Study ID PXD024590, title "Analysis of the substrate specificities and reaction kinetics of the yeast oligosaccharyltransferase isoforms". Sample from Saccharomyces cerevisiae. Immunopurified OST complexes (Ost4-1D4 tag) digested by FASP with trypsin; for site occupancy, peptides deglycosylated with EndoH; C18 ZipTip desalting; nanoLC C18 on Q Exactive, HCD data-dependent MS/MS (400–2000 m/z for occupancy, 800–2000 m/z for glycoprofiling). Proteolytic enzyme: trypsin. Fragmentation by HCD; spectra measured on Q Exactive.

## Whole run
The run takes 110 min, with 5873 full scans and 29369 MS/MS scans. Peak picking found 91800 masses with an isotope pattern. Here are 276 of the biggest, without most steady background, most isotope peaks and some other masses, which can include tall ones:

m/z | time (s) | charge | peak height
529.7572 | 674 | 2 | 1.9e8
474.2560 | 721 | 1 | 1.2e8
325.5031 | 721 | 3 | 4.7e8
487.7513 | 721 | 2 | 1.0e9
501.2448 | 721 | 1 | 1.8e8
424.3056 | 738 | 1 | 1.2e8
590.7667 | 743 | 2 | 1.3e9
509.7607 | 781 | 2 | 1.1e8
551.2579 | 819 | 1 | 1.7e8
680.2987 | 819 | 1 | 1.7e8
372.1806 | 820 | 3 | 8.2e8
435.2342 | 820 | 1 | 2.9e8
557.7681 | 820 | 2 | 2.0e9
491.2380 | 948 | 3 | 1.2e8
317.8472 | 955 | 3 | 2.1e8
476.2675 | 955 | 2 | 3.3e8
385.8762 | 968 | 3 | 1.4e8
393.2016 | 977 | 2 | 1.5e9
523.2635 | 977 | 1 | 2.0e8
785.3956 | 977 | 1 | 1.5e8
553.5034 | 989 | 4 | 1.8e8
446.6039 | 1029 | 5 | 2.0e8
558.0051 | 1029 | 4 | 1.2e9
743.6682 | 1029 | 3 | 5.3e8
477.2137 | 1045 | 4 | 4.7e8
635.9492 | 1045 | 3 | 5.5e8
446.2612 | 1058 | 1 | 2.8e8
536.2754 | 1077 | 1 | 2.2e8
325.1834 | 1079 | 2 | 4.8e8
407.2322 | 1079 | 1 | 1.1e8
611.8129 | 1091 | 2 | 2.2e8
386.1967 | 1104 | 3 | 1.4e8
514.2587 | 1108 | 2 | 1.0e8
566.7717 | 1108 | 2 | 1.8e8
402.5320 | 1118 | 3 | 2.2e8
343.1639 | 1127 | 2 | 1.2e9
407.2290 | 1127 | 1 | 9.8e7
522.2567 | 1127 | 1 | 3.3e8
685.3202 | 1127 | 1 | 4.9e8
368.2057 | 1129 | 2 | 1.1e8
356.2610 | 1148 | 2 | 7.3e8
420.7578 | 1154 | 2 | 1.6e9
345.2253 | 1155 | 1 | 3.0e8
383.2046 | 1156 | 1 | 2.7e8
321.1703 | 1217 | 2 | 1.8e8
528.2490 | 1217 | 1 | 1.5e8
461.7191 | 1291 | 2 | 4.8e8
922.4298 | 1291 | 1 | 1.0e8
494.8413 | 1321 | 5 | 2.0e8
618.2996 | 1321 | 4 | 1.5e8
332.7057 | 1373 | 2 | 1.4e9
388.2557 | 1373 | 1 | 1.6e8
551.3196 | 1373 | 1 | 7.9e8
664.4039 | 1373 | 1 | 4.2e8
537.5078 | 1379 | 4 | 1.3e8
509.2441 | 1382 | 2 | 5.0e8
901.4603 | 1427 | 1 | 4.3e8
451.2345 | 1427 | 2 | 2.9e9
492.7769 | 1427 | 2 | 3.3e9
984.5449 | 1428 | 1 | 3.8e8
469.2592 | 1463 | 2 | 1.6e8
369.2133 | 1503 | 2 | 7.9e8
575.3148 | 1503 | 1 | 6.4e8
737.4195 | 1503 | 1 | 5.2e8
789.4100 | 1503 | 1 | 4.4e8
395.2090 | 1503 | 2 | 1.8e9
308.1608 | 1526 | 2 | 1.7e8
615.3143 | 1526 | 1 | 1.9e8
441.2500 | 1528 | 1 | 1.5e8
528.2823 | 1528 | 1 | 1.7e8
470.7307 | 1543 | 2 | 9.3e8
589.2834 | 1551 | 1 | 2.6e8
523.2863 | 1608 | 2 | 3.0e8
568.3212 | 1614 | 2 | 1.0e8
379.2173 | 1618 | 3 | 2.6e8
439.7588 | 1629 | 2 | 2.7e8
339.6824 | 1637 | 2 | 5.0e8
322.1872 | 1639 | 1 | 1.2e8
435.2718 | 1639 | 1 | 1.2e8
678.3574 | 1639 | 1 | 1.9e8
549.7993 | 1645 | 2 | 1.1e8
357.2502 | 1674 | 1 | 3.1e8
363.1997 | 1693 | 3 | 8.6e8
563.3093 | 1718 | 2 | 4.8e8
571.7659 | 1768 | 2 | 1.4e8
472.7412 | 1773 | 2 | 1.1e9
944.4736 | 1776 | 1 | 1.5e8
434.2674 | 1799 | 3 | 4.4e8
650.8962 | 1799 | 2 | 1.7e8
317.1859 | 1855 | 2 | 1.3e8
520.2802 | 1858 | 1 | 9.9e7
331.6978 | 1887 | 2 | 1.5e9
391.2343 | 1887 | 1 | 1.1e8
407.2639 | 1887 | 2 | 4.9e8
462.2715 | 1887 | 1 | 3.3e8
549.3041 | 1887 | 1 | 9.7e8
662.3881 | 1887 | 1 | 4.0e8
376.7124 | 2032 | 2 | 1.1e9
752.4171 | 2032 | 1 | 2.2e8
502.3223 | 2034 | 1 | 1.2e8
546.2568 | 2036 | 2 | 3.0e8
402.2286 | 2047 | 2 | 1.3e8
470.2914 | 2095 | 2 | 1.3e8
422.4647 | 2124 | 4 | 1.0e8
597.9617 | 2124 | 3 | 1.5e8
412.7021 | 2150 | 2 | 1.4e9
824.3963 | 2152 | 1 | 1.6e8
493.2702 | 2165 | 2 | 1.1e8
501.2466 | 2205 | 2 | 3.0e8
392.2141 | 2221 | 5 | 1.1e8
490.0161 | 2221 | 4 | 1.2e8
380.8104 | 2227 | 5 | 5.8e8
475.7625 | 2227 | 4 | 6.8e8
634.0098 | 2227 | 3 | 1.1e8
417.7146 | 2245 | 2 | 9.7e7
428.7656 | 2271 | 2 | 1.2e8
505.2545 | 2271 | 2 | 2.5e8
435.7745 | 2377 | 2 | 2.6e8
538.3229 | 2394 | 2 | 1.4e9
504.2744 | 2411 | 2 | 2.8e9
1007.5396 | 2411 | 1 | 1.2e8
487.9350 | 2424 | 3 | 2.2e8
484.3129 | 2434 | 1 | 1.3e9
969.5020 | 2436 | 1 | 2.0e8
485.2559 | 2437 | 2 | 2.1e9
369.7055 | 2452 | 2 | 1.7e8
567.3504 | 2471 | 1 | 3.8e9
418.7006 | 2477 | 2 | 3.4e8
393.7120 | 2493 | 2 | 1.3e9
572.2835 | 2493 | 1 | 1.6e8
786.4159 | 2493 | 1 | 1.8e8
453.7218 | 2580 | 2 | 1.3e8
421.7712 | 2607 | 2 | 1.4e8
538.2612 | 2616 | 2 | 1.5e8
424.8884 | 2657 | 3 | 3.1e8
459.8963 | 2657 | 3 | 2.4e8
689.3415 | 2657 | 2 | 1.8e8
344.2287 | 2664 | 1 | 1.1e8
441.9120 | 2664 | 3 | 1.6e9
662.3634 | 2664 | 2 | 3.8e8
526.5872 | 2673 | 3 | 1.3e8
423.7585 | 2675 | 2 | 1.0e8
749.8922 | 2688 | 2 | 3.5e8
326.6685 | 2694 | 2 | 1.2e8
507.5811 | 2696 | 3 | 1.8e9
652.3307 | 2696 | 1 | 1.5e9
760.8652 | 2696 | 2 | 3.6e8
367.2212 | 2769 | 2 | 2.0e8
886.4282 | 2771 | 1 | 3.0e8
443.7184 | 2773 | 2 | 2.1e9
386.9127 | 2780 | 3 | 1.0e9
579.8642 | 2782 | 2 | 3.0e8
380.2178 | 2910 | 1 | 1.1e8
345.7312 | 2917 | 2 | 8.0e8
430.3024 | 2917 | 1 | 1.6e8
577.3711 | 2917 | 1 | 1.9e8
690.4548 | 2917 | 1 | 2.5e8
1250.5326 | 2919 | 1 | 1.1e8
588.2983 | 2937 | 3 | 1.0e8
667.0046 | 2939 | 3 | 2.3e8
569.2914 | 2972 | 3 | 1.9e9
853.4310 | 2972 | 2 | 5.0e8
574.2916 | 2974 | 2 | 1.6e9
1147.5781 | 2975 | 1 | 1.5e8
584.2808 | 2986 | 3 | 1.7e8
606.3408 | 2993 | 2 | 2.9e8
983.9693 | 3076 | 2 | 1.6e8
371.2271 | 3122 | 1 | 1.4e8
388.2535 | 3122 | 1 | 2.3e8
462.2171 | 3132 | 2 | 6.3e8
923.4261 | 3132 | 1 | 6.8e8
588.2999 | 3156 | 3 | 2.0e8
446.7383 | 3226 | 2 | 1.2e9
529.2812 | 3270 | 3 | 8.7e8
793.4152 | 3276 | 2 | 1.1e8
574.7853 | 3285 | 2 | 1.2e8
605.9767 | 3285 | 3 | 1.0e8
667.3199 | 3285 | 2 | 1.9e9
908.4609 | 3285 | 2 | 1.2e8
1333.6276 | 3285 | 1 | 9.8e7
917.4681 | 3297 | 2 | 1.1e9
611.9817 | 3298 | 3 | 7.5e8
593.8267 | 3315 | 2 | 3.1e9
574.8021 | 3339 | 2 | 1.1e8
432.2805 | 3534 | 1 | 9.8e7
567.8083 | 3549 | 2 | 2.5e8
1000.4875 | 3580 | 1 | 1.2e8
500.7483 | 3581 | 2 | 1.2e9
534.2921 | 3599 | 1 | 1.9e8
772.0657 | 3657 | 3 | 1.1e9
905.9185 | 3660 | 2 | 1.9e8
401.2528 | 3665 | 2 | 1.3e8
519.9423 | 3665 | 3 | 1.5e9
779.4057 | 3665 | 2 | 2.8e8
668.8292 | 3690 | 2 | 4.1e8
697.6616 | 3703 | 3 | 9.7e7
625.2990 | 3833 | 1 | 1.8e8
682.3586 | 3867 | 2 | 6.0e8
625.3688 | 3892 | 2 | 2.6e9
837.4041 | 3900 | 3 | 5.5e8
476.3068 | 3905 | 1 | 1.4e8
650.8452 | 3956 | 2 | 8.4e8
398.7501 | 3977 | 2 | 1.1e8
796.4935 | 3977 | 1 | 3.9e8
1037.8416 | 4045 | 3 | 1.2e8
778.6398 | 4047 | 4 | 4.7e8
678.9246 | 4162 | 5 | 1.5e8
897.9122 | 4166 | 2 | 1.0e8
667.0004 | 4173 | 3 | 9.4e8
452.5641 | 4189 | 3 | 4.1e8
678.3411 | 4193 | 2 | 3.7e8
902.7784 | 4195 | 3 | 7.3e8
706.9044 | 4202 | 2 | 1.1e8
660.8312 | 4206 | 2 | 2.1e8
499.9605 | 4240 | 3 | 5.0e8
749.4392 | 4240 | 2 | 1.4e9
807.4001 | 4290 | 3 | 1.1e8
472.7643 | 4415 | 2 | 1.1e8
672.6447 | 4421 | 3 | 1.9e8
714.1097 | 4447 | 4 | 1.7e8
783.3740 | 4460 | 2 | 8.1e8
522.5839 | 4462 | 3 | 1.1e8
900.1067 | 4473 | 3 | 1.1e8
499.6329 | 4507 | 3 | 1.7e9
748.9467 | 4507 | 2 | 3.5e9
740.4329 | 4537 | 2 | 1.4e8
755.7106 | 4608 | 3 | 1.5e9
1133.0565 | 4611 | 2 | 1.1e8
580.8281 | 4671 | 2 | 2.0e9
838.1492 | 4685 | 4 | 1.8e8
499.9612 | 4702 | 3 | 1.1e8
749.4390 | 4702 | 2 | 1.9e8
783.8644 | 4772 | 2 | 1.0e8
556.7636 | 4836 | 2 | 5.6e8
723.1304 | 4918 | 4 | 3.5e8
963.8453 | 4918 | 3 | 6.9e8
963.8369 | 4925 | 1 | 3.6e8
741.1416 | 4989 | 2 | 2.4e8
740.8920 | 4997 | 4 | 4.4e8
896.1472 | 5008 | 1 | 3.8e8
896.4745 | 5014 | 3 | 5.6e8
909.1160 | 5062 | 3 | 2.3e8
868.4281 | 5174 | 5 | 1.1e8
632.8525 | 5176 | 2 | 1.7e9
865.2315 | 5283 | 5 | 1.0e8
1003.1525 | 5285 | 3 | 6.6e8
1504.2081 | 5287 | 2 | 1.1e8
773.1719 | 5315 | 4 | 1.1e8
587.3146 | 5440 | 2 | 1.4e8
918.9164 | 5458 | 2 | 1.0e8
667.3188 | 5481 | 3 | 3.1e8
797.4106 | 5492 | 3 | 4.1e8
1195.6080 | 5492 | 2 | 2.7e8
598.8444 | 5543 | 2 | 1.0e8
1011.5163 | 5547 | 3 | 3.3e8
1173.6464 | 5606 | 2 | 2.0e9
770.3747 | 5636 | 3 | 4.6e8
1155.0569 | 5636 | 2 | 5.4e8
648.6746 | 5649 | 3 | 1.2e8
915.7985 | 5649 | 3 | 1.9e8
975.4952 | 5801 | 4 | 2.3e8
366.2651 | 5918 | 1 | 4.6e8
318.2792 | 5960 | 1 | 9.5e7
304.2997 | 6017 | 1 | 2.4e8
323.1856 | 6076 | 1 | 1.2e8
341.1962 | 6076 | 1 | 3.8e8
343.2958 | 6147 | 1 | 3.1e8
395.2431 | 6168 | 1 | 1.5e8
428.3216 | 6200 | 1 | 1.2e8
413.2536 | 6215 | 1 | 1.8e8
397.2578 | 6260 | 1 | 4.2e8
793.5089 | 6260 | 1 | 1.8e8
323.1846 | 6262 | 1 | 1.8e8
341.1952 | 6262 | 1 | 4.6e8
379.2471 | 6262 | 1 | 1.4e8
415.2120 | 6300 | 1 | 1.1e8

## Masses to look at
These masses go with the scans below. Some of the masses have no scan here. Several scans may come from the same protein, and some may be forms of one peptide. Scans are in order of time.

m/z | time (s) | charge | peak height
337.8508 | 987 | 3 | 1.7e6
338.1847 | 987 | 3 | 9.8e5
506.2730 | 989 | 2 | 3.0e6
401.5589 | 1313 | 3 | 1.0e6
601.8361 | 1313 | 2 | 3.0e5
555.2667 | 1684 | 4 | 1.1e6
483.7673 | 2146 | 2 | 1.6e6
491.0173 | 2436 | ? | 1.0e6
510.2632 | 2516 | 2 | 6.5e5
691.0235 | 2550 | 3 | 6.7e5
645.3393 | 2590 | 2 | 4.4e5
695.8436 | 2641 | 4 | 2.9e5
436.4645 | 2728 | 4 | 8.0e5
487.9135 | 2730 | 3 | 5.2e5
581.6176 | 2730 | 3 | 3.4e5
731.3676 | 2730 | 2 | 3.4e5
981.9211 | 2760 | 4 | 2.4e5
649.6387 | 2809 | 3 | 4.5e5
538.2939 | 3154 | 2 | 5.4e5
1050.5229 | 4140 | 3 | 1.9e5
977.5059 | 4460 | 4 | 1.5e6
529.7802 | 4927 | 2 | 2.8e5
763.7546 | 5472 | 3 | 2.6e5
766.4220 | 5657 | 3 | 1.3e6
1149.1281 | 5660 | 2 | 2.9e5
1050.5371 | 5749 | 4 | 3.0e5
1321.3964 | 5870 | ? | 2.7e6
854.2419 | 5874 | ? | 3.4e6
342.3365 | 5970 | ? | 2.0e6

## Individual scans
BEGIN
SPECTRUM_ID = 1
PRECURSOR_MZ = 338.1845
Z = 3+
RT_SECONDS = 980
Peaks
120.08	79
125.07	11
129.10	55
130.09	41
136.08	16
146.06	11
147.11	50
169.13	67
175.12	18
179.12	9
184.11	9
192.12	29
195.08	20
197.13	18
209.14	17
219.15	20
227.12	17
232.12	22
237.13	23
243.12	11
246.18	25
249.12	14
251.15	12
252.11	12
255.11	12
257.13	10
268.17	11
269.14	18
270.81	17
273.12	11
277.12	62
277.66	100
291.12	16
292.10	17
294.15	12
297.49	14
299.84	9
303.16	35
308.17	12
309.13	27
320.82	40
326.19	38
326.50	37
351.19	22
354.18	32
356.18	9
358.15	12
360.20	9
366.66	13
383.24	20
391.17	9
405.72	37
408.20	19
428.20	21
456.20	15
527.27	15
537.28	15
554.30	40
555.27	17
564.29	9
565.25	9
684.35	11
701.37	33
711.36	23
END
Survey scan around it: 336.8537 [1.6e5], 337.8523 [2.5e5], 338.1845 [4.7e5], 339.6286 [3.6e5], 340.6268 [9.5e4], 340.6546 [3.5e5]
Assignment: NPVFGNHVK isolated at M+1 - high, 99%
From: Nucleoporin NUP159 (NUP159, P40477)
Peak annotations:
- 120.08: immonium F
- 129.10: y1-H2O
- 130.09: y1-NH3
- 147.11: y1
- 184.11: a2
- 192.12: y3^2
- 195.08: b2-NH3
- 246.18: y2
- 269.14: y5-NH3^2
- 277.66: y5^2
- 294.15: b3-NH3
- 299.84: y8^3
- 309.13: int. GNH
- 351.19: y6^2
- 383.24: y3
- 408.20: int. GNHV
- 456.20: int. FGNH
- 554.30: y5
- 684.35: y6-NH3
- 701.37: y6

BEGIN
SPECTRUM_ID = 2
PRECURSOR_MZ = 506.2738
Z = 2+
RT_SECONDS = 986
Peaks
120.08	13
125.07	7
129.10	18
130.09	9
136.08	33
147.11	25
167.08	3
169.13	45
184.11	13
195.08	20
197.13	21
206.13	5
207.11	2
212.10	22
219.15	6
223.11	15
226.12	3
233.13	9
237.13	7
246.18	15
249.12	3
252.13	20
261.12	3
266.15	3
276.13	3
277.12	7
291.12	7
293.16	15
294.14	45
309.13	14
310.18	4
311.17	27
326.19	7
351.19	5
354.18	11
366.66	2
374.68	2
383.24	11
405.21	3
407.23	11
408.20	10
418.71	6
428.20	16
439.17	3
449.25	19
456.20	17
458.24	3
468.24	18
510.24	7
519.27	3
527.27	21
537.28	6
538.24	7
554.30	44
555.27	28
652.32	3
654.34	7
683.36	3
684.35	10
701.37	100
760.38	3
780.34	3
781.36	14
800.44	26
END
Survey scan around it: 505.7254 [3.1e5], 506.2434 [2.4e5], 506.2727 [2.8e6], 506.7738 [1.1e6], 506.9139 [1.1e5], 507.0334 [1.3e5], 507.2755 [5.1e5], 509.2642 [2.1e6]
Assignment: NPVFGNHVK - high, 99%
From: Nucleoporin NUP159 (NUP159, P40477)
Peak annotations:
- 120.08: immonium F
- 129.10: y1-H2O
- 130.09: y1-NH3
- 147.11: y1
- 169.13: int. PV-CO
- 184.11: a2
- 195.08: b2-NH3
- 197.13: int. PV
- 212.10: b2
- 237.13: int. HV
- 246.18: y2
- 293.16: b3-H2O
- 294.14: b3-NH3
- 309.13: int. GNH
- 311.17: b3
- 351.19: y6^2
- 374.68: b7-H2O^2
- 383.24: y3
- 408.20: int. GNHV
- 449.25: y8^2
- 456.20: int. FGNH
- 458.24: b4
- 537.28: y5-NH3
- 554.30: y5
- 652.32: int. PVFGNH
- 684.35: y6-NH3
- 701.37: y6
- 800.44: y7

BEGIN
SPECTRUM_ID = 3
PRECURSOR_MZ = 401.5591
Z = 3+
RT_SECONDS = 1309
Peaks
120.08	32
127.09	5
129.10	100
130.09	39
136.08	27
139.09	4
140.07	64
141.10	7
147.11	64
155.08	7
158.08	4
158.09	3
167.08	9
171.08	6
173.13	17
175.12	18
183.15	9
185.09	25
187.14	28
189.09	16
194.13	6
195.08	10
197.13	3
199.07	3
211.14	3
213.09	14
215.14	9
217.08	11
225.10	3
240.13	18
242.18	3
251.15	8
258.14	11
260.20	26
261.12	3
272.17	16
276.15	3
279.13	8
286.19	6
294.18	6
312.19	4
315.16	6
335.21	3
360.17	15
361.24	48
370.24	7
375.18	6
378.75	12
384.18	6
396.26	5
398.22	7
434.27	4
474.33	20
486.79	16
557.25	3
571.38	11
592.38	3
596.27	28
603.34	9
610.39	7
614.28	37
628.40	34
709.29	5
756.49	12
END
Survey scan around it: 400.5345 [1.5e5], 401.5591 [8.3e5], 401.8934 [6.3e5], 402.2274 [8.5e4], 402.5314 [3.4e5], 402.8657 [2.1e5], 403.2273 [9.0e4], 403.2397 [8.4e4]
Assignment: ETSEKGPITLK - high, 99%
From: Nucleoporin NUP159 (NUP159, P40477)
Peak annotations:
- 129.10: y1-H2O
- 130.09: y1-NH3
- 147.11: y1
- 213.09: b2-H2O
- 242.18: y2-H2O
- 260.20: y2
- 279.13: b5-H2O^2
- 286.19: y5^2
- 294.18: int. PIT-H2O
- 312.19: int. PIT
- 315.16: int. EKG
- 361.24: y3
- 370.24: y7-NH3^2
- 378.75: y7^2
- 396.26: int. KGPI
- 434.27: y8-H2O^2
- 474.33: y4
- 486.79: y9^2
- 557.25: b5-H2O
- 571.38: y5
- 610.39: y6-H2O
- 614.28: b6-H2O
- 628.40: y6
- 756.49: y7

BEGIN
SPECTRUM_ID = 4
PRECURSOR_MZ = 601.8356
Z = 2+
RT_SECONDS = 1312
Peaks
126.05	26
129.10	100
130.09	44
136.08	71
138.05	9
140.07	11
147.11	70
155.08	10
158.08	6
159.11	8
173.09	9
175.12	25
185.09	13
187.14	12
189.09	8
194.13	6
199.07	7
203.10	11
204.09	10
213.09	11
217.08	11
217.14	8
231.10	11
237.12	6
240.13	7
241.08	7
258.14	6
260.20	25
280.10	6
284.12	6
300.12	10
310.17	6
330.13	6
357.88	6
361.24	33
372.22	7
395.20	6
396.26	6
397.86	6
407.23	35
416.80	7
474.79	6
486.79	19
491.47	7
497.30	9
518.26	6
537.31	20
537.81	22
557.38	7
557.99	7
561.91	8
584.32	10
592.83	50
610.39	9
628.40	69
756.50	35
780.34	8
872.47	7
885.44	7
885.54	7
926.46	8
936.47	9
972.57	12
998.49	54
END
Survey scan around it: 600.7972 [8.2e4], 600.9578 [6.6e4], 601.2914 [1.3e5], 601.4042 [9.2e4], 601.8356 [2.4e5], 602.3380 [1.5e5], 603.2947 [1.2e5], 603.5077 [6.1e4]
The same neutral mass as scan 3, in a different charge state and at about the same time. Recurring here: that scan's y1, y2, y3, y6, y7 and y9^2.
Assignment: ETSEKGPITLK - high, 99%
From: Nucleoporin NUP159 (NUP159, P40477)
Peak annotations:
- 129.10: y1-H2O
- 130.09: y1-NH3
- 147.11: y1
- 155.08: int. GP
- 189.09: int. TS
- 199.07: int. SE-H2O
- 203.10: a2
- 213.09: b2-H2O
- 217.08: int. SE
- 231.10: b2
- 240.13: int. EK-H2O
- 258.14: int. EK
- 260.20: y2
- 300.12: b3-H2O
- 361.24: y3
- 396.26: int. KGPI
- 486.79: y9^2
- 537.31: y10^2
- 537.81: y10^2 isotope
- 592.83: precursor-H2O^2
- 610.39: y6-H2O
- 628.40: y6
- 756.50: y7
- 885.54: y8
- 972.57: y9

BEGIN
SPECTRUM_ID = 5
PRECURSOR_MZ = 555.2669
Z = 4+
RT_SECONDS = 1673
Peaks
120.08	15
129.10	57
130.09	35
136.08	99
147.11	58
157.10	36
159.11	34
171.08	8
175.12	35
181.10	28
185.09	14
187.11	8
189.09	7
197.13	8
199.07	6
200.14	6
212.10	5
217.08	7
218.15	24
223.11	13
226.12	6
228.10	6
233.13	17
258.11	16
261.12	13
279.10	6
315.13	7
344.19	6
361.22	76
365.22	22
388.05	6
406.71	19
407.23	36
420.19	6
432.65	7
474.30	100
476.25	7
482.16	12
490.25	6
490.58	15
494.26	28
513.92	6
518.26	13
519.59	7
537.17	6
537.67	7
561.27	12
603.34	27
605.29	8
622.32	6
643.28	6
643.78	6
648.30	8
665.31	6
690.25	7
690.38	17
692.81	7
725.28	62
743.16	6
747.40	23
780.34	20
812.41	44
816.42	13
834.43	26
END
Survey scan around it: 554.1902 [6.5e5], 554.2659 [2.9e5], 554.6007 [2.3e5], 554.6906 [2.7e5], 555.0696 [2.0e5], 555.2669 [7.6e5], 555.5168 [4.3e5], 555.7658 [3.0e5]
Assignment: KDHNDDPKDGYVSGSEISVR - fairly high, 90%
From: Nucleoporin NUP159 (NUP159, P40477)
Peak annotations:
- 136.08: immonium Y
- 175.12: y1
- 226.12: b2-H2O
- 344.19: y3-NH3
- 361.22: y3
- 474.30: y4
- 482.16: int. DHND
- 561.27: int. PKDGY
- 603.34: y5
- 643.28: b11^2
- 643.78: b11^2 isotope
- 690.38: y6
- 692.81: b12^2
- 725.28: b6
- 747.40: y7
- 816.42: y8-H2O
- 834.43: y8

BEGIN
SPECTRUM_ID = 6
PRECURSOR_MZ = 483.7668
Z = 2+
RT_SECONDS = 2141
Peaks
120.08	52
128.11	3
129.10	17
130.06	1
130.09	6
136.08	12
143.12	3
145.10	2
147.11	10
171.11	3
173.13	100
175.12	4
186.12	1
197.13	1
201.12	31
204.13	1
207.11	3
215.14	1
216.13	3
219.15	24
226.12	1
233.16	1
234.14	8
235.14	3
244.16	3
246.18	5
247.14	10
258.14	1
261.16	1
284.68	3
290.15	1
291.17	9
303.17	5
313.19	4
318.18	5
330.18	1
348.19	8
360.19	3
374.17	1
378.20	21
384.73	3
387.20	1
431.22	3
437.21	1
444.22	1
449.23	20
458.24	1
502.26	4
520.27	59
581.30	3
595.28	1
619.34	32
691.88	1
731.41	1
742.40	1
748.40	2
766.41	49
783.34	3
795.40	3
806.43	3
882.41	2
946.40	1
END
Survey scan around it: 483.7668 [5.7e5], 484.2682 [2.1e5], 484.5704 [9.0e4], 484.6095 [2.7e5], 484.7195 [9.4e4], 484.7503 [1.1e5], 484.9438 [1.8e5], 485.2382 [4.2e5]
Assignment: SLFVAASGSK - high, 99%
From: Nucleoporin NUP159 (NUP159, P40477)
Peak annotations:
- 120.08: immonium F
- 129.10: y1-H2O
- 130.09: y1-NH3
- 143.12: int. VA-CO
- 147.11: y1
- 171.11: int. VA
- 173.13: a2
- 201.12: b2
- 216.13: y2-H2O
- 219.15: int. FV-CO
- 233.16: int. LF-CO
- 234.14: y2
- 247.14: int. FV
- 261.16: int. LF
- 291.17: y3
- 318.18: int. FVA
- 330.18: b3-H2O
- 348.19: b3
- 360.19: y4-H2O
- 378.20: y4
- 431.22: y5-H2O
- 449.23: y5
- 502.26: y6-H2O
- 520.27: y6
- 619.34: y7
- 748.40: y8-H2O
- 766.41: y8

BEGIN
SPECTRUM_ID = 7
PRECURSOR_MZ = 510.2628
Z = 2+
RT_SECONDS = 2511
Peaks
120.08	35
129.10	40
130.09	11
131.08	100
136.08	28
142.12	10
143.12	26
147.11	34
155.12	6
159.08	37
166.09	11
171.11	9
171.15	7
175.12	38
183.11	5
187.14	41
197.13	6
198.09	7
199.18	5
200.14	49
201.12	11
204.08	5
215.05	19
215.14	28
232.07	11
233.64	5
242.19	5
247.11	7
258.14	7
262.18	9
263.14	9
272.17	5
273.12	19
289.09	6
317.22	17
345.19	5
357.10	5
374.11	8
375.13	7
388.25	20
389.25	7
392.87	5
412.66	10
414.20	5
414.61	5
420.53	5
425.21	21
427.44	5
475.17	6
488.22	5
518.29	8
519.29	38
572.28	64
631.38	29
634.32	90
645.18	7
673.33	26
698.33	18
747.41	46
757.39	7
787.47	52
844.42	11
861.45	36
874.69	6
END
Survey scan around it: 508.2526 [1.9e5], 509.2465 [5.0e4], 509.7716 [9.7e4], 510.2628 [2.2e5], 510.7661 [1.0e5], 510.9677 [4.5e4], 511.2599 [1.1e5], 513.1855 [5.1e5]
Assignment: SANIDMAGLK - high, 99%
From: Nucleoporin NUP159 (NUP159, P40477)
Peak annotations:
- 129.10: y1-H2O
- 130.09: y1-NH3
- 131.08: a2
- 147.11: y1
- 159.08: b2
- 242.19: y2-H2O
- 273.12: b3
- 317.22: y3
- 375.13: int. DMAG
- 388.25: y4
- 414.20: int. ANID
- 519.29: y5
- 634.32: y6
- 747.41: y7
- 844.42: y8-NH3
- 861.45: y8

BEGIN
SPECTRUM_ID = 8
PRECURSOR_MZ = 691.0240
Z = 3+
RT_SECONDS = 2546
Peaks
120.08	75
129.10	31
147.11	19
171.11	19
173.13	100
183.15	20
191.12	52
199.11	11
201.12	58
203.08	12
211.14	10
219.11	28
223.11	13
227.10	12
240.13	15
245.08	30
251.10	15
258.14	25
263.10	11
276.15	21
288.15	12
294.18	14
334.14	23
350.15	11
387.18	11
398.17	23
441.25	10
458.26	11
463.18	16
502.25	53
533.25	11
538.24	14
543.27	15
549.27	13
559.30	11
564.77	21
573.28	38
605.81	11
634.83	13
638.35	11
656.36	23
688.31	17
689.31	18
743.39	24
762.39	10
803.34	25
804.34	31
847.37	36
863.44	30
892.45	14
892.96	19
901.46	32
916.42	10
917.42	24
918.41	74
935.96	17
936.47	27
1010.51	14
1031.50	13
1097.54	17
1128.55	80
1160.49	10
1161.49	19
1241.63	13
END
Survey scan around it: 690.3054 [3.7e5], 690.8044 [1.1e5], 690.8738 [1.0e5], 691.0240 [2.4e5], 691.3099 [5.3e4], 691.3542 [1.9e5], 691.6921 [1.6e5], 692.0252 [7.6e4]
Assignment: SLSPTSEKIPIAGQEQEEK - high, 99%
From: Nucleoporin NUP159 (NUP159, P40477)
Peak annotations:
- 129.10: y1-H2O
- 147.11: y1
- 173.13: a2
- 201.12: b2
- 258.14: y2-H2O
- 276.15: y2
- 288.15: b3
- 387.18: y3-H2O
- 458.26: int. SEKI
- 533.25: y4
- 543.27: int. PTSEK
- 564.77: y10^2
- 573.28: b6
- 656.36: int. PTSEKI
- 847.37: y7
- 892.45: y16^2
- 892.96: y16^2 isotope
- 918.41: y8
- 935.96: y17^2
- 936.47: y17^2 isotope
- 1031.50: y9
- 1128.55: y10
- 1241.63: y11

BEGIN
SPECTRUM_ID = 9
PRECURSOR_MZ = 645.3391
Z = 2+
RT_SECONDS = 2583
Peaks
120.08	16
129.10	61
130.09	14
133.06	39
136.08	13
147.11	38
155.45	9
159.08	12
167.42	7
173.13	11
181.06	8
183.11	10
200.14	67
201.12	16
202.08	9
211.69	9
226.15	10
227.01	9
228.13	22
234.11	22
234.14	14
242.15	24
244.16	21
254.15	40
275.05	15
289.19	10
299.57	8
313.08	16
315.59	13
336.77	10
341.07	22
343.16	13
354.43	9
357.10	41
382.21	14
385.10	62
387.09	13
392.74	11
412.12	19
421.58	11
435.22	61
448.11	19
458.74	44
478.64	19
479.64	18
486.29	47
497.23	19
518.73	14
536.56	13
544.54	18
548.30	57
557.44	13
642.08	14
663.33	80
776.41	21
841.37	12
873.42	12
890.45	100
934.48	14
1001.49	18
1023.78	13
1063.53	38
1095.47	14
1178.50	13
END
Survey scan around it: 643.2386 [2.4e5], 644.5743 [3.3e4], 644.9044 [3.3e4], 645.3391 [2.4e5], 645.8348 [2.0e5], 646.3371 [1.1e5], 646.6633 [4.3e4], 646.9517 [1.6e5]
Assignment: ASLQNLDISNSK - high, 99%
From: Nucleoporin NUP159 (NUP159, P40477)
Peak annotations:
- 129.10: y1-H2O
- 130.09: y1-NH3
- 147.11: y1
- 159.08: b2
- 234.14: y2
- 244.16: a3
- 254.15: b3-H2O
- 343.16: int. NLD
- 382.21: b4-H2O
- 435.22: y4
- 497.23: b5-NH3
- 548.30: y5
- 663.33: y6
- 776.41: y7
- 873.42: y8-NH3
- 890.45: y8
- 1001.49: y9-NH3

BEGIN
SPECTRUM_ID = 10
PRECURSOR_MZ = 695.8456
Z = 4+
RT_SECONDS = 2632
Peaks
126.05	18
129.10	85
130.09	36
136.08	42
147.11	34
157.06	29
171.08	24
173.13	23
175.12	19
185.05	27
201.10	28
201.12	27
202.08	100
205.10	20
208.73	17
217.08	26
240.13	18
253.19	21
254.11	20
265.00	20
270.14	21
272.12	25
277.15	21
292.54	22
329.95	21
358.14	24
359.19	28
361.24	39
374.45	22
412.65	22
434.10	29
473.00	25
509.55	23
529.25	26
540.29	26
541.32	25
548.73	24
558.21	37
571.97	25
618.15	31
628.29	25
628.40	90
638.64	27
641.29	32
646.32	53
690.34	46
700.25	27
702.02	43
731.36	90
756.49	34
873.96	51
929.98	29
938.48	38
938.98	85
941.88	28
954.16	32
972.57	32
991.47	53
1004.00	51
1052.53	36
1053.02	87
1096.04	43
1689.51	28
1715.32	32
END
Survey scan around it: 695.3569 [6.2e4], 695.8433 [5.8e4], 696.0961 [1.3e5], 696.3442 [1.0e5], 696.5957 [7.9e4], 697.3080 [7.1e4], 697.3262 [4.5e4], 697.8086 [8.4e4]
Against scan 4, this peptide measures about 1577.70 Da heavier. Shared peaks include scan 4's y1, y3, y6, y7 and y9.
Assignment: SNTSTVSPMEEADTKETSEKGPITLK - fairly high, 90%
From: Nucleoporin NUP159 (NUP159, P40477)
Peak annotations:
- 129.10: y1-H2O
- 130.09: y1-NH3
- 147.11: y1
- 185.05: b2-NH3
- 202.08: b2
- 358.14: int. PME
- 359.19: int. TKE
- 361.24: y3
- 628.40: y6
- 702.02: y19^3
- 756.49: y7
- 873.96: y16^2
- 929.98: y17-NH3^2
- 938.48: y17^2
- 972.57: y9
- 1004.00: y18^2
- 1052.53: y19^2
- 1096.04: y20^2

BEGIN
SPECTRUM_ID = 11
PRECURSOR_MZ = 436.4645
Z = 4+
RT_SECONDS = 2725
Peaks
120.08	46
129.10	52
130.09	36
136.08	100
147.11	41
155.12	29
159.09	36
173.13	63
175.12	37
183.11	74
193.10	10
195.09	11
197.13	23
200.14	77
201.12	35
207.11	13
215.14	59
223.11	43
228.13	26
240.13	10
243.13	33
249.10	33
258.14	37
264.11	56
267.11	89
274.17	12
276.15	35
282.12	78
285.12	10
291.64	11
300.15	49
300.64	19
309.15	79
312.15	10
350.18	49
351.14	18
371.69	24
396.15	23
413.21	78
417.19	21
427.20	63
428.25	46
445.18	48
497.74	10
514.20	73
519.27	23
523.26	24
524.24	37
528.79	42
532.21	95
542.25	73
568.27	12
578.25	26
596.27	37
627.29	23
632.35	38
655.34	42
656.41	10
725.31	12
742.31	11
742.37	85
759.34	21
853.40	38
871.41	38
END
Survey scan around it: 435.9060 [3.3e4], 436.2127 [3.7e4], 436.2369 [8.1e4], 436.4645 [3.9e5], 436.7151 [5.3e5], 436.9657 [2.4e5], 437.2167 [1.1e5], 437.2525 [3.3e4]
Assignment: SGHYSINLESLEHEK - high, 99%
From: Nucleoporin NUP159 (NUP159, P40477)
Peak annotations:
- 129.10: y1-H2O
- 130.09: y1-NH3
- 136.08: immonium Y
- 147.11: y1
- 173.13: int. SI-CO
- 183.11: int. SI-H2O
- 195.09: int. GH
- 200.14: int. IN-CO
- 201.12: int. SI
- 207.11: y3^2
- 215.14: int. LE-CO
- 228.13: int. IN
- 243.13: int. LE
- 249.10: int. EH-H2O
- 258.14: y2-H2O
- 264.11: b3-H2O
- 267.11: int. EH
- 276.15: y2
- 282.12: b3
- 371.69: y6^2
- 396.15: int. EHE
- 413.21: y3
- 417.19: a4
- 427.20: y7-H2O^2
- 428.25: int. SINL
- 445.18: b4
- 514.20: b5-H2O
- 524.24: y4-H2O
- 532.21: b5
- 542.25: y4
- 627.29: b6-H2O
- 655.34: y5
- 742.31: b7-NH3
- 742.37: y6
- 759.34: b7
- 853.40: y7-H2O
- 871.41: y7

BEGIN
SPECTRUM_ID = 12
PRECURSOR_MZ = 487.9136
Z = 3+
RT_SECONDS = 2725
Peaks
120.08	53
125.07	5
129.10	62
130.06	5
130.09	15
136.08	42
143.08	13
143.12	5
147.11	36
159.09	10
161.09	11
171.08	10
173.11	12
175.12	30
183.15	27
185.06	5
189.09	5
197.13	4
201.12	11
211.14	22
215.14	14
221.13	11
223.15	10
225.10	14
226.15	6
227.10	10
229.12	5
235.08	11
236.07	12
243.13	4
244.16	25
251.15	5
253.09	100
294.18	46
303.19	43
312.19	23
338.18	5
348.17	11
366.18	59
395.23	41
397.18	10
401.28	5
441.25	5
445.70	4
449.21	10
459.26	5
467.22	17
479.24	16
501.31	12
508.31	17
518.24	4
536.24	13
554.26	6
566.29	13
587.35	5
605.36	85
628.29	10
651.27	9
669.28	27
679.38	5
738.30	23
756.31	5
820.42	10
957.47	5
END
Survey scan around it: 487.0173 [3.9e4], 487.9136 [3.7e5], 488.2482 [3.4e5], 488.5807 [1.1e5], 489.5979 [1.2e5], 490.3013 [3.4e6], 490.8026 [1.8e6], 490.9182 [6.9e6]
Assignment: DHITSDSTPLTFK - high, 99%
From: Nucleoporin NUP159 (NUP159, P40477)
Peak annotations:
- 120.08: immonium F
- 129.10: y1-H2O
- 130.09: y1-NH3
- 147.11: y1
- 161.09: int. TS-CO
- 171.08: int. TS-H2O
- 183.15: int. PL-CO
- 189.09: int. TS
- 197.13: int. IT-H2O
- 211.14: int. PL
- 215.14: int. IT
- 223.15: int. HI-CO
- 225.10: a2
- 235.08: b2-H2O
- 251.15: int. HI
- 253.09: b2
- 294.18: y2
- 303.19: y5^2
- 312.19: int. TPL
- 338.18: a3
- 348.17: b3-H2O
- 366.18: b3
- 395.23: y3
- 449.21: b4-H2O
- 459.26: int. PLTF
- 467.22: b4
- 508.31: y4
- 536.24: b5-H2O
- 554.26: b5
- 587.35: y5-H2O
- 605.36: y5
- 651.27: b6-H2O
- 669.28: b6
- 738.30: b7-H2O
- 756.31: b7

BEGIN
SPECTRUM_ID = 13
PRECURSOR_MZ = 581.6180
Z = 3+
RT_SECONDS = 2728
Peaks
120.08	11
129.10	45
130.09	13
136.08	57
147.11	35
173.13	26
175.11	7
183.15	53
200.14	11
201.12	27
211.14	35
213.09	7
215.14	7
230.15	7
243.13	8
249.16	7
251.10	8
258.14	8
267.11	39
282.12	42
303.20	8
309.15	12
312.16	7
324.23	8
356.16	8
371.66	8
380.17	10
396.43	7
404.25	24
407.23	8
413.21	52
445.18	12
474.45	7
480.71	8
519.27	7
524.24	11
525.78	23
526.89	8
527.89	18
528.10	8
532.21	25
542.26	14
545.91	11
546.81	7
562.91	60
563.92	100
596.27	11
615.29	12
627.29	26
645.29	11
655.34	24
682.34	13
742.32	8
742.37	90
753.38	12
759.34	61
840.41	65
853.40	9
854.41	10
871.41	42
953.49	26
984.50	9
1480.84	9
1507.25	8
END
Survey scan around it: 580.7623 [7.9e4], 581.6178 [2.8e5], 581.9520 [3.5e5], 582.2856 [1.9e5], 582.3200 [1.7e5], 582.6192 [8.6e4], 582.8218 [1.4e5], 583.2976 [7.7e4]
The same neutral mass as scan 11, in a different charge state and at about the same time. Recurring here: scan 11's b5, b7, y1, y3, y4, y5, y6 and y7.
Assignment: SGHYSINLESLEHEK - high, 99%
From: Nucleoporin NUP159 (NUP159, P40477)
Peak annotations:
- 129.10: y1-H2O
- 130.09: y1-NH3
- 136.08: immonium Y
- 147.11: y1
- 173.13: int. SI-CO
- 201.12: int. SI
- 215.14: int. LE-CO
- 243.13: int. LE
- 251.10: int. YS
- 258.14: y2-H2O
- 267.11: int. EH
- 282.12: b3
- 371.66: b7-NH3^2
- 380.17: b7^2
- 413.21: y3
- 445.18: b4
- 524.24: y4-H2O
- 532.21: b5
- 542.26: y4
- 627.29: b6-H2O
- 645.29: b6
- 655.34: y5
- 742.32: b7-NH3
- 742.37: y6
- 759.34: b7
- 853.40: y7-H2O
- 854.41: b8-H2O
- 871.41: y7
- 984.50: y8

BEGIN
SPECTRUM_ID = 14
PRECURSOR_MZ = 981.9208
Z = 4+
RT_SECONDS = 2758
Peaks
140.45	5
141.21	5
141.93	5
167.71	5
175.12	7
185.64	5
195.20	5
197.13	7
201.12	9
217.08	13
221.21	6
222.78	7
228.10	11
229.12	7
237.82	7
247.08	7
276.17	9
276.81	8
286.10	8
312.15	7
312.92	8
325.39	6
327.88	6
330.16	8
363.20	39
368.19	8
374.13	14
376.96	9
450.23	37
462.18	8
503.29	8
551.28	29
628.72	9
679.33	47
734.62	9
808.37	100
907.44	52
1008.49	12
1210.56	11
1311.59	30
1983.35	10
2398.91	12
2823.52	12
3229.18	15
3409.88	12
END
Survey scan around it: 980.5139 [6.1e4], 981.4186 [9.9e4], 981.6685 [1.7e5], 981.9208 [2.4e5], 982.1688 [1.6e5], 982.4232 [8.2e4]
Assignment: GSTSEINDDNEEHESNGPNVSGNDLTDSTVEQTSSTR isolated at M+2 - low, 50%; or GSTSEINDDNEEHESN[Deamidated]GPNVSGNDLTDSTVEQTSSTR isolated at M+1 - very low, 25%
The extra dalton could be deamidation or an isotope peak.
From: Nucleoporin NUP159 (NUP159, P40477), if the peptide is right
Peak annotations, assuming the first:
- 175.12: y1
- 201.12: int. TV
- 217.08: int. SE
- 228.10: b3-H2O
- 229.12: int. DL
- 276.17: y2
- 312.15: int. SEI-H2O
- 330.16: int. SEI
- 363.20: y3
- 368.19: int. GPNV
- 374.13: int. SGND
- 450.23: y4
- 462.18: b5
- 551.28: y5
- 679.33: y6
- 808.37: y7
- 907.44: y8
- 1008.49: y9
- 1311.59: y12

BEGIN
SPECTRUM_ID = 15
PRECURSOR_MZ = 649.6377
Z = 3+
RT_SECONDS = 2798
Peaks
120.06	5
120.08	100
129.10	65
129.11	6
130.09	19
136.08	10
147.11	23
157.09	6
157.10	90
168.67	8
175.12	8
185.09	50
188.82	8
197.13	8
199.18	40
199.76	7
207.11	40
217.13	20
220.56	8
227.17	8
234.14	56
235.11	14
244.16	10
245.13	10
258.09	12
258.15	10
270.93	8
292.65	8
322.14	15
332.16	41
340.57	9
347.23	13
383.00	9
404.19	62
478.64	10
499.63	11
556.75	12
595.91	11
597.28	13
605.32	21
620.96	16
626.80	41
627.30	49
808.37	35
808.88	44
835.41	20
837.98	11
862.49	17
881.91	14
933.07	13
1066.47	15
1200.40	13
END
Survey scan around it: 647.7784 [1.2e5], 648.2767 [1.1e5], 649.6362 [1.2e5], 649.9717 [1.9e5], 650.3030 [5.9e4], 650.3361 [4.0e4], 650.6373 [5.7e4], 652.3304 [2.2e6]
Assignment: SPFSSFTKDDTENGSLSK - fairly high, 90%
From: Nucleoporin NUP159 (NUP159, P40477)
Peak annotations:
- 120.08: immonium F
- 129.10: y1-H2O
- 130.09: y1-NH3
- 147.11: y1
- 157.10: a2
- 185.09: b2
- 207.11: int. FS-CO
- 217.13: int. PF-CO
- 234.14: y2
- 235.11: int. FS
- 245.13: int. PF
- 258.15: int. GSL
- 322.14: int. FSS
- 332.16: b3
- 347.23: y3
- 556.75: b10^2
- 597.28: y11^2
- 605.32: y6
- 808.37: y15^2
- 808.88: y15^2 isotope
- 835.41: y8
- 881.91: y16^2

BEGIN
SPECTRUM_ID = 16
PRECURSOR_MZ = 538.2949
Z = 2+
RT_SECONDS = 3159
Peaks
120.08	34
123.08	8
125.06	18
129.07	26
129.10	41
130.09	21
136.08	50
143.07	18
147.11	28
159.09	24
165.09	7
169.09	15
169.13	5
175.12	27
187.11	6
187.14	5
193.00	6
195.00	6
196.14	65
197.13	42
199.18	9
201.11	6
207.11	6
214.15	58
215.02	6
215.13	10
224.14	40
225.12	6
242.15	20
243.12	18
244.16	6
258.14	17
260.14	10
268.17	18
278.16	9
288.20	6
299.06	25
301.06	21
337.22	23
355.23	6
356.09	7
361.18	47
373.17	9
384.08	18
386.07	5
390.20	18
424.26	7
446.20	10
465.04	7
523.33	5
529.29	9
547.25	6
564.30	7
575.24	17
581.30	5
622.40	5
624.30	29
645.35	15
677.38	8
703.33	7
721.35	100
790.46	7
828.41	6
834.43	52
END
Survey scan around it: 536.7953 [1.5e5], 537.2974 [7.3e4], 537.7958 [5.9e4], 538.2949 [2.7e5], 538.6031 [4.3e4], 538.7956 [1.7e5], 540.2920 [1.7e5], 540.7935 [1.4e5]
Assignment: QILPSFNEK - high, 99%
From: Nucleoporin NUP159 (NUP159, P40477)
Peak annotations:
- 120.08: immonium F
- 129.10: y1-H2O
- 130.09: y1-NH3
- 147.11: y1
- 214.15: a2
- 224.14: b2-H2O
- 225.12: b2-NH3
- 242.15: b2
- 258.14: y2-H2O
- 337.22: b3-H2O
- 355.23: b3
- 361.18: y6^2
- 373.17: y3-NH3
- 390.20: y3
- 446.20: int. PSFN
- 529.29: precursor-H2O^2
- 575.24: int. PSFNE
- 624.30: y5
- 703.33: y6-H2O
- 721.35: y6
- 834.43: y7

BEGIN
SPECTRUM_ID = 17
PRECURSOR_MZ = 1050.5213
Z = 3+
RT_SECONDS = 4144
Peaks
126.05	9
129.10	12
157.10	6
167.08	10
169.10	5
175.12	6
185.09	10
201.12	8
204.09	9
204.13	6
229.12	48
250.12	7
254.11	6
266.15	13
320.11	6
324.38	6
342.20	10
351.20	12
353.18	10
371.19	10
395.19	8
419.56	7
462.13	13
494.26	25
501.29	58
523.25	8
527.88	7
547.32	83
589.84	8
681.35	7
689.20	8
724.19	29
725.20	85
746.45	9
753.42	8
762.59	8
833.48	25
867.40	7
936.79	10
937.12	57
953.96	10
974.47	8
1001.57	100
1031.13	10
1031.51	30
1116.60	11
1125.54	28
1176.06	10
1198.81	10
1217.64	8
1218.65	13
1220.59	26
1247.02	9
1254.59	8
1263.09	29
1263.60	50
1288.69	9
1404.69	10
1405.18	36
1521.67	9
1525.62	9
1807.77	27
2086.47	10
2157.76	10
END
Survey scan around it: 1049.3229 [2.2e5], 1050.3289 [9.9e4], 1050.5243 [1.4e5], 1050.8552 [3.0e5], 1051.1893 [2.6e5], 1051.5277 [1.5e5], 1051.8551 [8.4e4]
Assignment: IDLPSVSSTSTGVASSEQDATDPASAKPVFGK - fairly high, 90%
From: Nucleoporin NUP159 (NUP159, P40477)
Peak annotations:
- 129.10: y1-H2O
- 157.10: int. GV
- 167.08: int. PS-H2O
- 169.10: int. PA
- 185.09: int. PS
- 201.12: a2
- 204.13: y2
- 229.12: b2
- 342.20: b3
- 351.20: y3
- 371.19: int. PSVS
- 501.29: y10^2
- 547.32: y5
- 746.45: y7
- 833.48: y8
- 936.79: y29^3
- 1001.57: y10
- 1031.51: y21^2
- 1116.60: y11
- 1125.54: y23^2
- 1176.06: y24^2
- 1217.64: y12
- 1254.59: y26-NH3^2
- 1263.09: y26^2
- 1263.60: y26^2 isotope
- 1288.69: y13

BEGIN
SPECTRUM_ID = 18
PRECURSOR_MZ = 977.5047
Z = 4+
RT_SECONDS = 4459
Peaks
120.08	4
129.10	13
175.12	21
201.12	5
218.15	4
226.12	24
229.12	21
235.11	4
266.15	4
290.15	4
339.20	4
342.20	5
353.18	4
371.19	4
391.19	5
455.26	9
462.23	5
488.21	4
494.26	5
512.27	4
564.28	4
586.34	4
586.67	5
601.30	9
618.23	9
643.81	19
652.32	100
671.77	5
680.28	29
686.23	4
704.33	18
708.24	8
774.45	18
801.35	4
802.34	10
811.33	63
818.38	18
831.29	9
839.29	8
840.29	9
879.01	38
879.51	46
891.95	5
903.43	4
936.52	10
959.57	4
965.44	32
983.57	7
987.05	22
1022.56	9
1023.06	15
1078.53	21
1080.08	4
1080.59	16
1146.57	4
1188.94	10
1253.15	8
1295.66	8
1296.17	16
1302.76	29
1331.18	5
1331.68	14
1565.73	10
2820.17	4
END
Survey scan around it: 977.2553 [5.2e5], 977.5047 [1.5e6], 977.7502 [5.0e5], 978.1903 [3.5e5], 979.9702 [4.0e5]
Assignment: IDLPSVSSTSTGVASSEQDATDPASAKPVFGKPAFGAIAK isolated at M+2 - fairly high, 90%
From: Nucleoporin NUP159 (NUP159, P40477)
Peak annotations:
- 120.08: immonium F
- 129.10: y1-H2O
- 201.12: a2
- 218.15: y2
- 229.12: b2
- 339.20: y7^2
- 342.20: b3
- 371.19: int. PSVS
- 455.26: int. PASAK
- 586.34: y18^3
- 586.67: y18^3 isotope
- 774.45: y8
- 879.01: y18^2
- 879.51: y18^2 isotope
- 936.52: y19^2
- 959.57: y10
- 987.05: y20^2
- 1022.56: y21^2
- 1023.06: y21^2 isotope
- 1080.08: y22^2
- 1080.59: y22^2 isotope
- 1295.66: y26^2
- 1296.17: y26^2 isotope
- 1302.76: y13
- 1331.18: y27^2
- 1331.68: y27^2 isotope

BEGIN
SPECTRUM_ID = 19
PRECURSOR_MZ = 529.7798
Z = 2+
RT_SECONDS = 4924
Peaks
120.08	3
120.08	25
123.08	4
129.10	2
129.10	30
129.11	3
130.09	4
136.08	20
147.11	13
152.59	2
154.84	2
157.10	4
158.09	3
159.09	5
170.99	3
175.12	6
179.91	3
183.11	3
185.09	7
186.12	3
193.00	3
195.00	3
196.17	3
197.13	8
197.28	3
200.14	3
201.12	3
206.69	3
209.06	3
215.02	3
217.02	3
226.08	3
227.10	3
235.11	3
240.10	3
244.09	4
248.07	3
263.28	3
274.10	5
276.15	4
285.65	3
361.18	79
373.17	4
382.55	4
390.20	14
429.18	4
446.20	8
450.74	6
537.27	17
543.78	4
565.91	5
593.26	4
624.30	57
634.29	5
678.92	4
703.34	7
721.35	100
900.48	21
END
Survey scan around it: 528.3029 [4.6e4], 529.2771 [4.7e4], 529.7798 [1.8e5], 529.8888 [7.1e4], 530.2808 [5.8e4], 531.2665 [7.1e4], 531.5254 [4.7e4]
Compared with scan 16, the neutral mass is about 17.03 Da lighter. The peaks in common include that scan's y1, y3, y5, y6 and y6^2.
Assignment: [Gln->pyro-Glu]-QILPSFNEK - high, 99%
From: Nucleoporin NUP159 (NUP159, P40477)
Peak annotations:
- 120.08: immonium F
- 129.10: y1-H2O
- 130.09: y1-NH3
- 147.11: y1
- 157.10: int. PS-CO
- 185.09: int. PS
- 197.13: a2
- 226.08: int. NE-H2O
- 235.11: int. SF
- 244.09: int. NE
- 276.15: y2
- 361.18: y6^2
- 373.17: y3-NH3
- 390.20: y3
- 446.20: int. PSFN
- 537.27: y4
- 624.30: y5
- 703.34: y6-H2O
- 721.35: y6

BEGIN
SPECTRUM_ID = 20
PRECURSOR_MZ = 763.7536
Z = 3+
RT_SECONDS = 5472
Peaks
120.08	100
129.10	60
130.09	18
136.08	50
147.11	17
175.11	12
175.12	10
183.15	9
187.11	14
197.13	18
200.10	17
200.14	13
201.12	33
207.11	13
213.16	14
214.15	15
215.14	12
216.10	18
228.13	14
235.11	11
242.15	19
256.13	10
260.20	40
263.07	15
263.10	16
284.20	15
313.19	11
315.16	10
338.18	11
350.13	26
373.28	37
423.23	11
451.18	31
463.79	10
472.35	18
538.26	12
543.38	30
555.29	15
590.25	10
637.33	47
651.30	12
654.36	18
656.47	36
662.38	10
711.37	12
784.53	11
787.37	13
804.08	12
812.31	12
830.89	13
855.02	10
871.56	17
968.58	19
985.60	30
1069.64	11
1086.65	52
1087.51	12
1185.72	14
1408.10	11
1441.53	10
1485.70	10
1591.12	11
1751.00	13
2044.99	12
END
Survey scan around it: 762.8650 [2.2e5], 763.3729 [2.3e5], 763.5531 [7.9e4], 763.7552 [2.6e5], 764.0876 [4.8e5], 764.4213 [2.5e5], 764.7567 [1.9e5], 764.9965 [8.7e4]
Assignment: QLAQNVTSFDVTNSQLAVLLK - high, 99%
From: Nucleoporin NUP159 (NUP159, P40477)
Peak annotations:
- 120.08: immonium F
- 129.10: y1-H2O
- 130.09: y1-NH3
- 147.11: y1
- 200.10: int. AQ
- 201.12: int. VT
- 207.11: int. SF-CO
- 213.16: int. VL
- 214.15: a2
- 216.10: int. TN
- 235.11: int. SF
- 242.15: b2
- 260.20: y2
- 263.10: int. FD
- 284.20: int. LAV
- 313.19: b3
- 315.16: int. NVT
- 350.13: int. SFD
- 373.28: y3
- 423.23: b4-H2O
- 451.18: int. TSFD
- 472.35: y4
- 538.26: b5-NH3
- 543.38: y5
- 555.29: b5
- 637.33: b6-NH3
- 654.36: b6
- 656.47: y6
- 784.53: y7
- 871.56: y8
- 968.58: y9-NH3
- 985.60: y9
- 1086.65: y10
- 1087.51: b10-NH3
- 1185.72: y11

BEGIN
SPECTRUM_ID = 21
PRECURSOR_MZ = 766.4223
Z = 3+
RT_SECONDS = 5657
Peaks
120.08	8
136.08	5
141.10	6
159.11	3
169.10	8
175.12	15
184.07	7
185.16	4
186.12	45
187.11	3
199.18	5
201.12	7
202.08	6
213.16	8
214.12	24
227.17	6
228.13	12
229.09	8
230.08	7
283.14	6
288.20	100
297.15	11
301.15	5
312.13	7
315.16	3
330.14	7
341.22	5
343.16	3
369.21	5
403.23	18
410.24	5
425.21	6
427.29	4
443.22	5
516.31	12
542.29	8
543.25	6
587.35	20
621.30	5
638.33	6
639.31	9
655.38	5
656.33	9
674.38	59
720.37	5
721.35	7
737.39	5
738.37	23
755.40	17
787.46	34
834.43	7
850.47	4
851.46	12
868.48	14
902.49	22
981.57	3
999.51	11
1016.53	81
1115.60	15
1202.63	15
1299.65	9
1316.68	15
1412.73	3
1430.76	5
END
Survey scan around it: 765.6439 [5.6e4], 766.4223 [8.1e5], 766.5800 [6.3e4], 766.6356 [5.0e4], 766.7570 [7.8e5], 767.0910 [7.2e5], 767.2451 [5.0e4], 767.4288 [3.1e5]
Assignment: NVNNTLVILNSVNDLSALDLR - high, 99%
From: Nucleoporin NUP159 (NUP159, P40477)
Peak annotations:
- 159.11: int. SV-CO
- 169.10: int. SV-H2O
- 175.12: y1
- 184.07: int. NS-H2O
- 185.16: int. LV-CO
- 186.12: a2
- 187.11: int. SV
- 199.18: int. IL-CO
- 201.12: int. LS
- 202.08: int. NS
- 213.16: int. LV
- 214.12: b2
- 227.17: int. IL
- 228.13: int. LN
- 229.09: int. NN
- 230.08: int. ND
- 283.14: int. NSV-H2O
- 288.20: y2
- 297.15: int. LNS-H2O
- 301.15: int. NSV
- 312.13: int. NNT-H2O
- 315.16: int. LNS
- 330.14: int. NNT
- 341.22: int. ILN
- 343.16: int. NDL
- 403.23: y3
- 427.29: int. TLVI
- 443.22: int. NNTL
- 516.31: y4
- 543.25: b5
- 587.35: y5
- 638.33: b6-H2O
- 639.31: b6-NH3
- 656.33: b6
- 674.38: y6
- 737.39: b7-H2O
- 738.37: b7-NH3
- 755.40: b7
- 787.46: y7
- 850.47: b8-H2O
- 851.46: b8-NH3
- 868.48: b8
- 902.49: y8
- 981.57: b9
- 999.51: y9-NH3
- 1016.53: y9
- 1115.60: y10
- 1202.63: y11
- 1299.65: y12-NH3
- 1316.68: y12
- 1412.73: y13-NH3

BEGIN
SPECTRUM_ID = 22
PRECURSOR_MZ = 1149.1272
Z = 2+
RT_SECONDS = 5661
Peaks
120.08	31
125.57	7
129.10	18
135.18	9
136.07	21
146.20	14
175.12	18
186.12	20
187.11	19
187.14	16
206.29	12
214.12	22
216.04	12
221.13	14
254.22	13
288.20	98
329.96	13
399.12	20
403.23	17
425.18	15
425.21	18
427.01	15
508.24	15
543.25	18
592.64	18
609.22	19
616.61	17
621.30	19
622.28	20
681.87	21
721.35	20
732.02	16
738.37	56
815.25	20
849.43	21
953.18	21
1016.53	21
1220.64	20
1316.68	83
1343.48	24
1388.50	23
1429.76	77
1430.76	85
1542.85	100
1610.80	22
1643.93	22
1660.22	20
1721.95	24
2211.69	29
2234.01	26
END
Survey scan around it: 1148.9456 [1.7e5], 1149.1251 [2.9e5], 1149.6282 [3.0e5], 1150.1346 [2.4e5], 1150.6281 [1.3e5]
Same neutral mass as scan 21, in a different charge state and at about the same time. The peaks in common include that scan's b2, b5, y1, y2, y3, y9 and y12.
Assignment: NVNNTLVILNSVNDLSALDLR - fairly high, 90%
From: Nucleoporin NUP159 (NUP159, P40477)
Peak annotations:
- 175.12: y1
- 186.12: a2
- 187.11: int. SV
- 214.12: b2
- 288.20: y2
- 403.23: y3
- 425.18: b4-NH3
- 543.25: b5
- 738.37: b7-NH3
- 1016.53: y9
- 1316.68: y12
- 1429.76: y13
- 1430.76: y13 isotope
- 1542.85: y14

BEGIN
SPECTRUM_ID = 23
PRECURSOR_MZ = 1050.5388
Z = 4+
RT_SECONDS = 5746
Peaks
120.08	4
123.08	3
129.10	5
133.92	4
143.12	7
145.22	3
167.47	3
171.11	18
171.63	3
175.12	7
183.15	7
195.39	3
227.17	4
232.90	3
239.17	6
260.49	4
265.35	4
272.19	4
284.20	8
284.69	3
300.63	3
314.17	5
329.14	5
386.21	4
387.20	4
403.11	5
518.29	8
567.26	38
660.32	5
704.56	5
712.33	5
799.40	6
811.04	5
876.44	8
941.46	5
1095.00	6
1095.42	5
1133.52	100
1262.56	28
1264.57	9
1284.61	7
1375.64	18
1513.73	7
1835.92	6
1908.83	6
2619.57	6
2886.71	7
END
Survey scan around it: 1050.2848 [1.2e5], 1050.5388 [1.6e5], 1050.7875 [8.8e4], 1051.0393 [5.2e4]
Assignment: AVLPISEETDKDTNPIGVAVDVVTSGTILEPC[Carbamidomethyl]SGVDTIER isolated at M+2 - low, 60%
From: Nucleoporin NUP159 (NUP159, P40477), if the peptide is right
Peak annotations:
- 143.12: a2
- 171.11: b2
- 175.12: y1
- 227.17: int. IL
- 284.20: b3
- 314.17: int. VDV
- 386.21: y7-H2O^2
- 518.29: y4
- 567.26: y10^2
- 876.44: y8
- 1133.52: y10
- 1262.56: y11
- 1375.64: y12
- 1513.73: b14

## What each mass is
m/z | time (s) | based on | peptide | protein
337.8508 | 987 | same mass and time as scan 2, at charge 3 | NPVFGNHVK | NUP159
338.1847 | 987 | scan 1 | NPVFGNHVK isolated at M+1 | NUP159
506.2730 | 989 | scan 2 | NPVFGNHVK | NUP159
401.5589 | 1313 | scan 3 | ETSEKGPITLK | NUP159
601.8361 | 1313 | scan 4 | ETSEKGPITLK | NUP159
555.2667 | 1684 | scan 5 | KDHNDDPKDGYVSGSEISVR | NUP159
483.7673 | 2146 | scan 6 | SLFVAASGSK | NUP159
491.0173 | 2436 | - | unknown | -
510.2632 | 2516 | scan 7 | SANIDMAGLK | NUP159
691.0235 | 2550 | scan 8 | SLSPTSEKIPIAGQEQEEK | NUP159
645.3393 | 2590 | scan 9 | ASLQNLDISNSK | NUP159
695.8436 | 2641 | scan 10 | SNTSTVSPMEEADTKETSEKGPITLK | NUP159
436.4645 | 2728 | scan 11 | SGHYSINLESLEHEK | NUP159
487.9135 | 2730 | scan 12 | DHITSDSTPLTFK | NUP159
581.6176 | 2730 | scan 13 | SGHYSINLESLEHEK | NUP159
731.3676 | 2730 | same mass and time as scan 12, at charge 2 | DHITSDSTPLTFK | NUP159
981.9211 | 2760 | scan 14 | GSTSEINDDNEEHESNGPNVSGNDLTDSTVEQTSSTR isolated at M+2 (only a guess) | NUP159, if the peptide is right
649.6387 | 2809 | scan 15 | SPFSSFTKDDTENGSLSK | NUP159
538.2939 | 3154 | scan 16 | QILPSFNEK | NUP159
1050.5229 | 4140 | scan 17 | IDLPSVSSTSTGVASSEQDATDPASAKPVFGK | NUP159
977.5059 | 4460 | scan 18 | IDLPSVSSTSTGVASSEQDATDPASAKPVFGKPAFGAIAK isolated at M+2 | NUP159
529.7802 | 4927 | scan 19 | [Gln->pyro-Glu]-QILPSFNEK | NUP159
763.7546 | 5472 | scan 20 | QLAQNVTSFDVTNSQLAVLLK | NUP159
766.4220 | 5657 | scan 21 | NVNNTLVILNSVNDLSALDLR | NUP159
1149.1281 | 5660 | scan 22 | NVNNTLVILNSVNDLSALDLR | NUP159
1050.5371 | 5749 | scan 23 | AVLPISEETDKDTNPIGVAVDVVTSGTILEPC[Carbamidomethyl]SGVDTIER isolated at M+2 (uncertain) | NUP159, if the peptide is right
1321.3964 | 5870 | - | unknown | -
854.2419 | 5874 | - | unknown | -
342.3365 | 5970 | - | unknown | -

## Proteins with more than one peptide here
- Scans 1, 2, 3, 4, 5, 6, 7, 8, 9, 10, 11, 12, 13, 15, 16, 17, 18, 19, 20, 21 and 22: 16 peptides of Nucleoporin NUP159 (NUP159, P40477). These scans cover residues 25-33, 37-58, 69-81, 133-153, 159-179, 387-420, 476-515, 745-762, 831-849, 883-908 and 928-947 of its 1460 residues. Scans 14 and 23 may belong here too.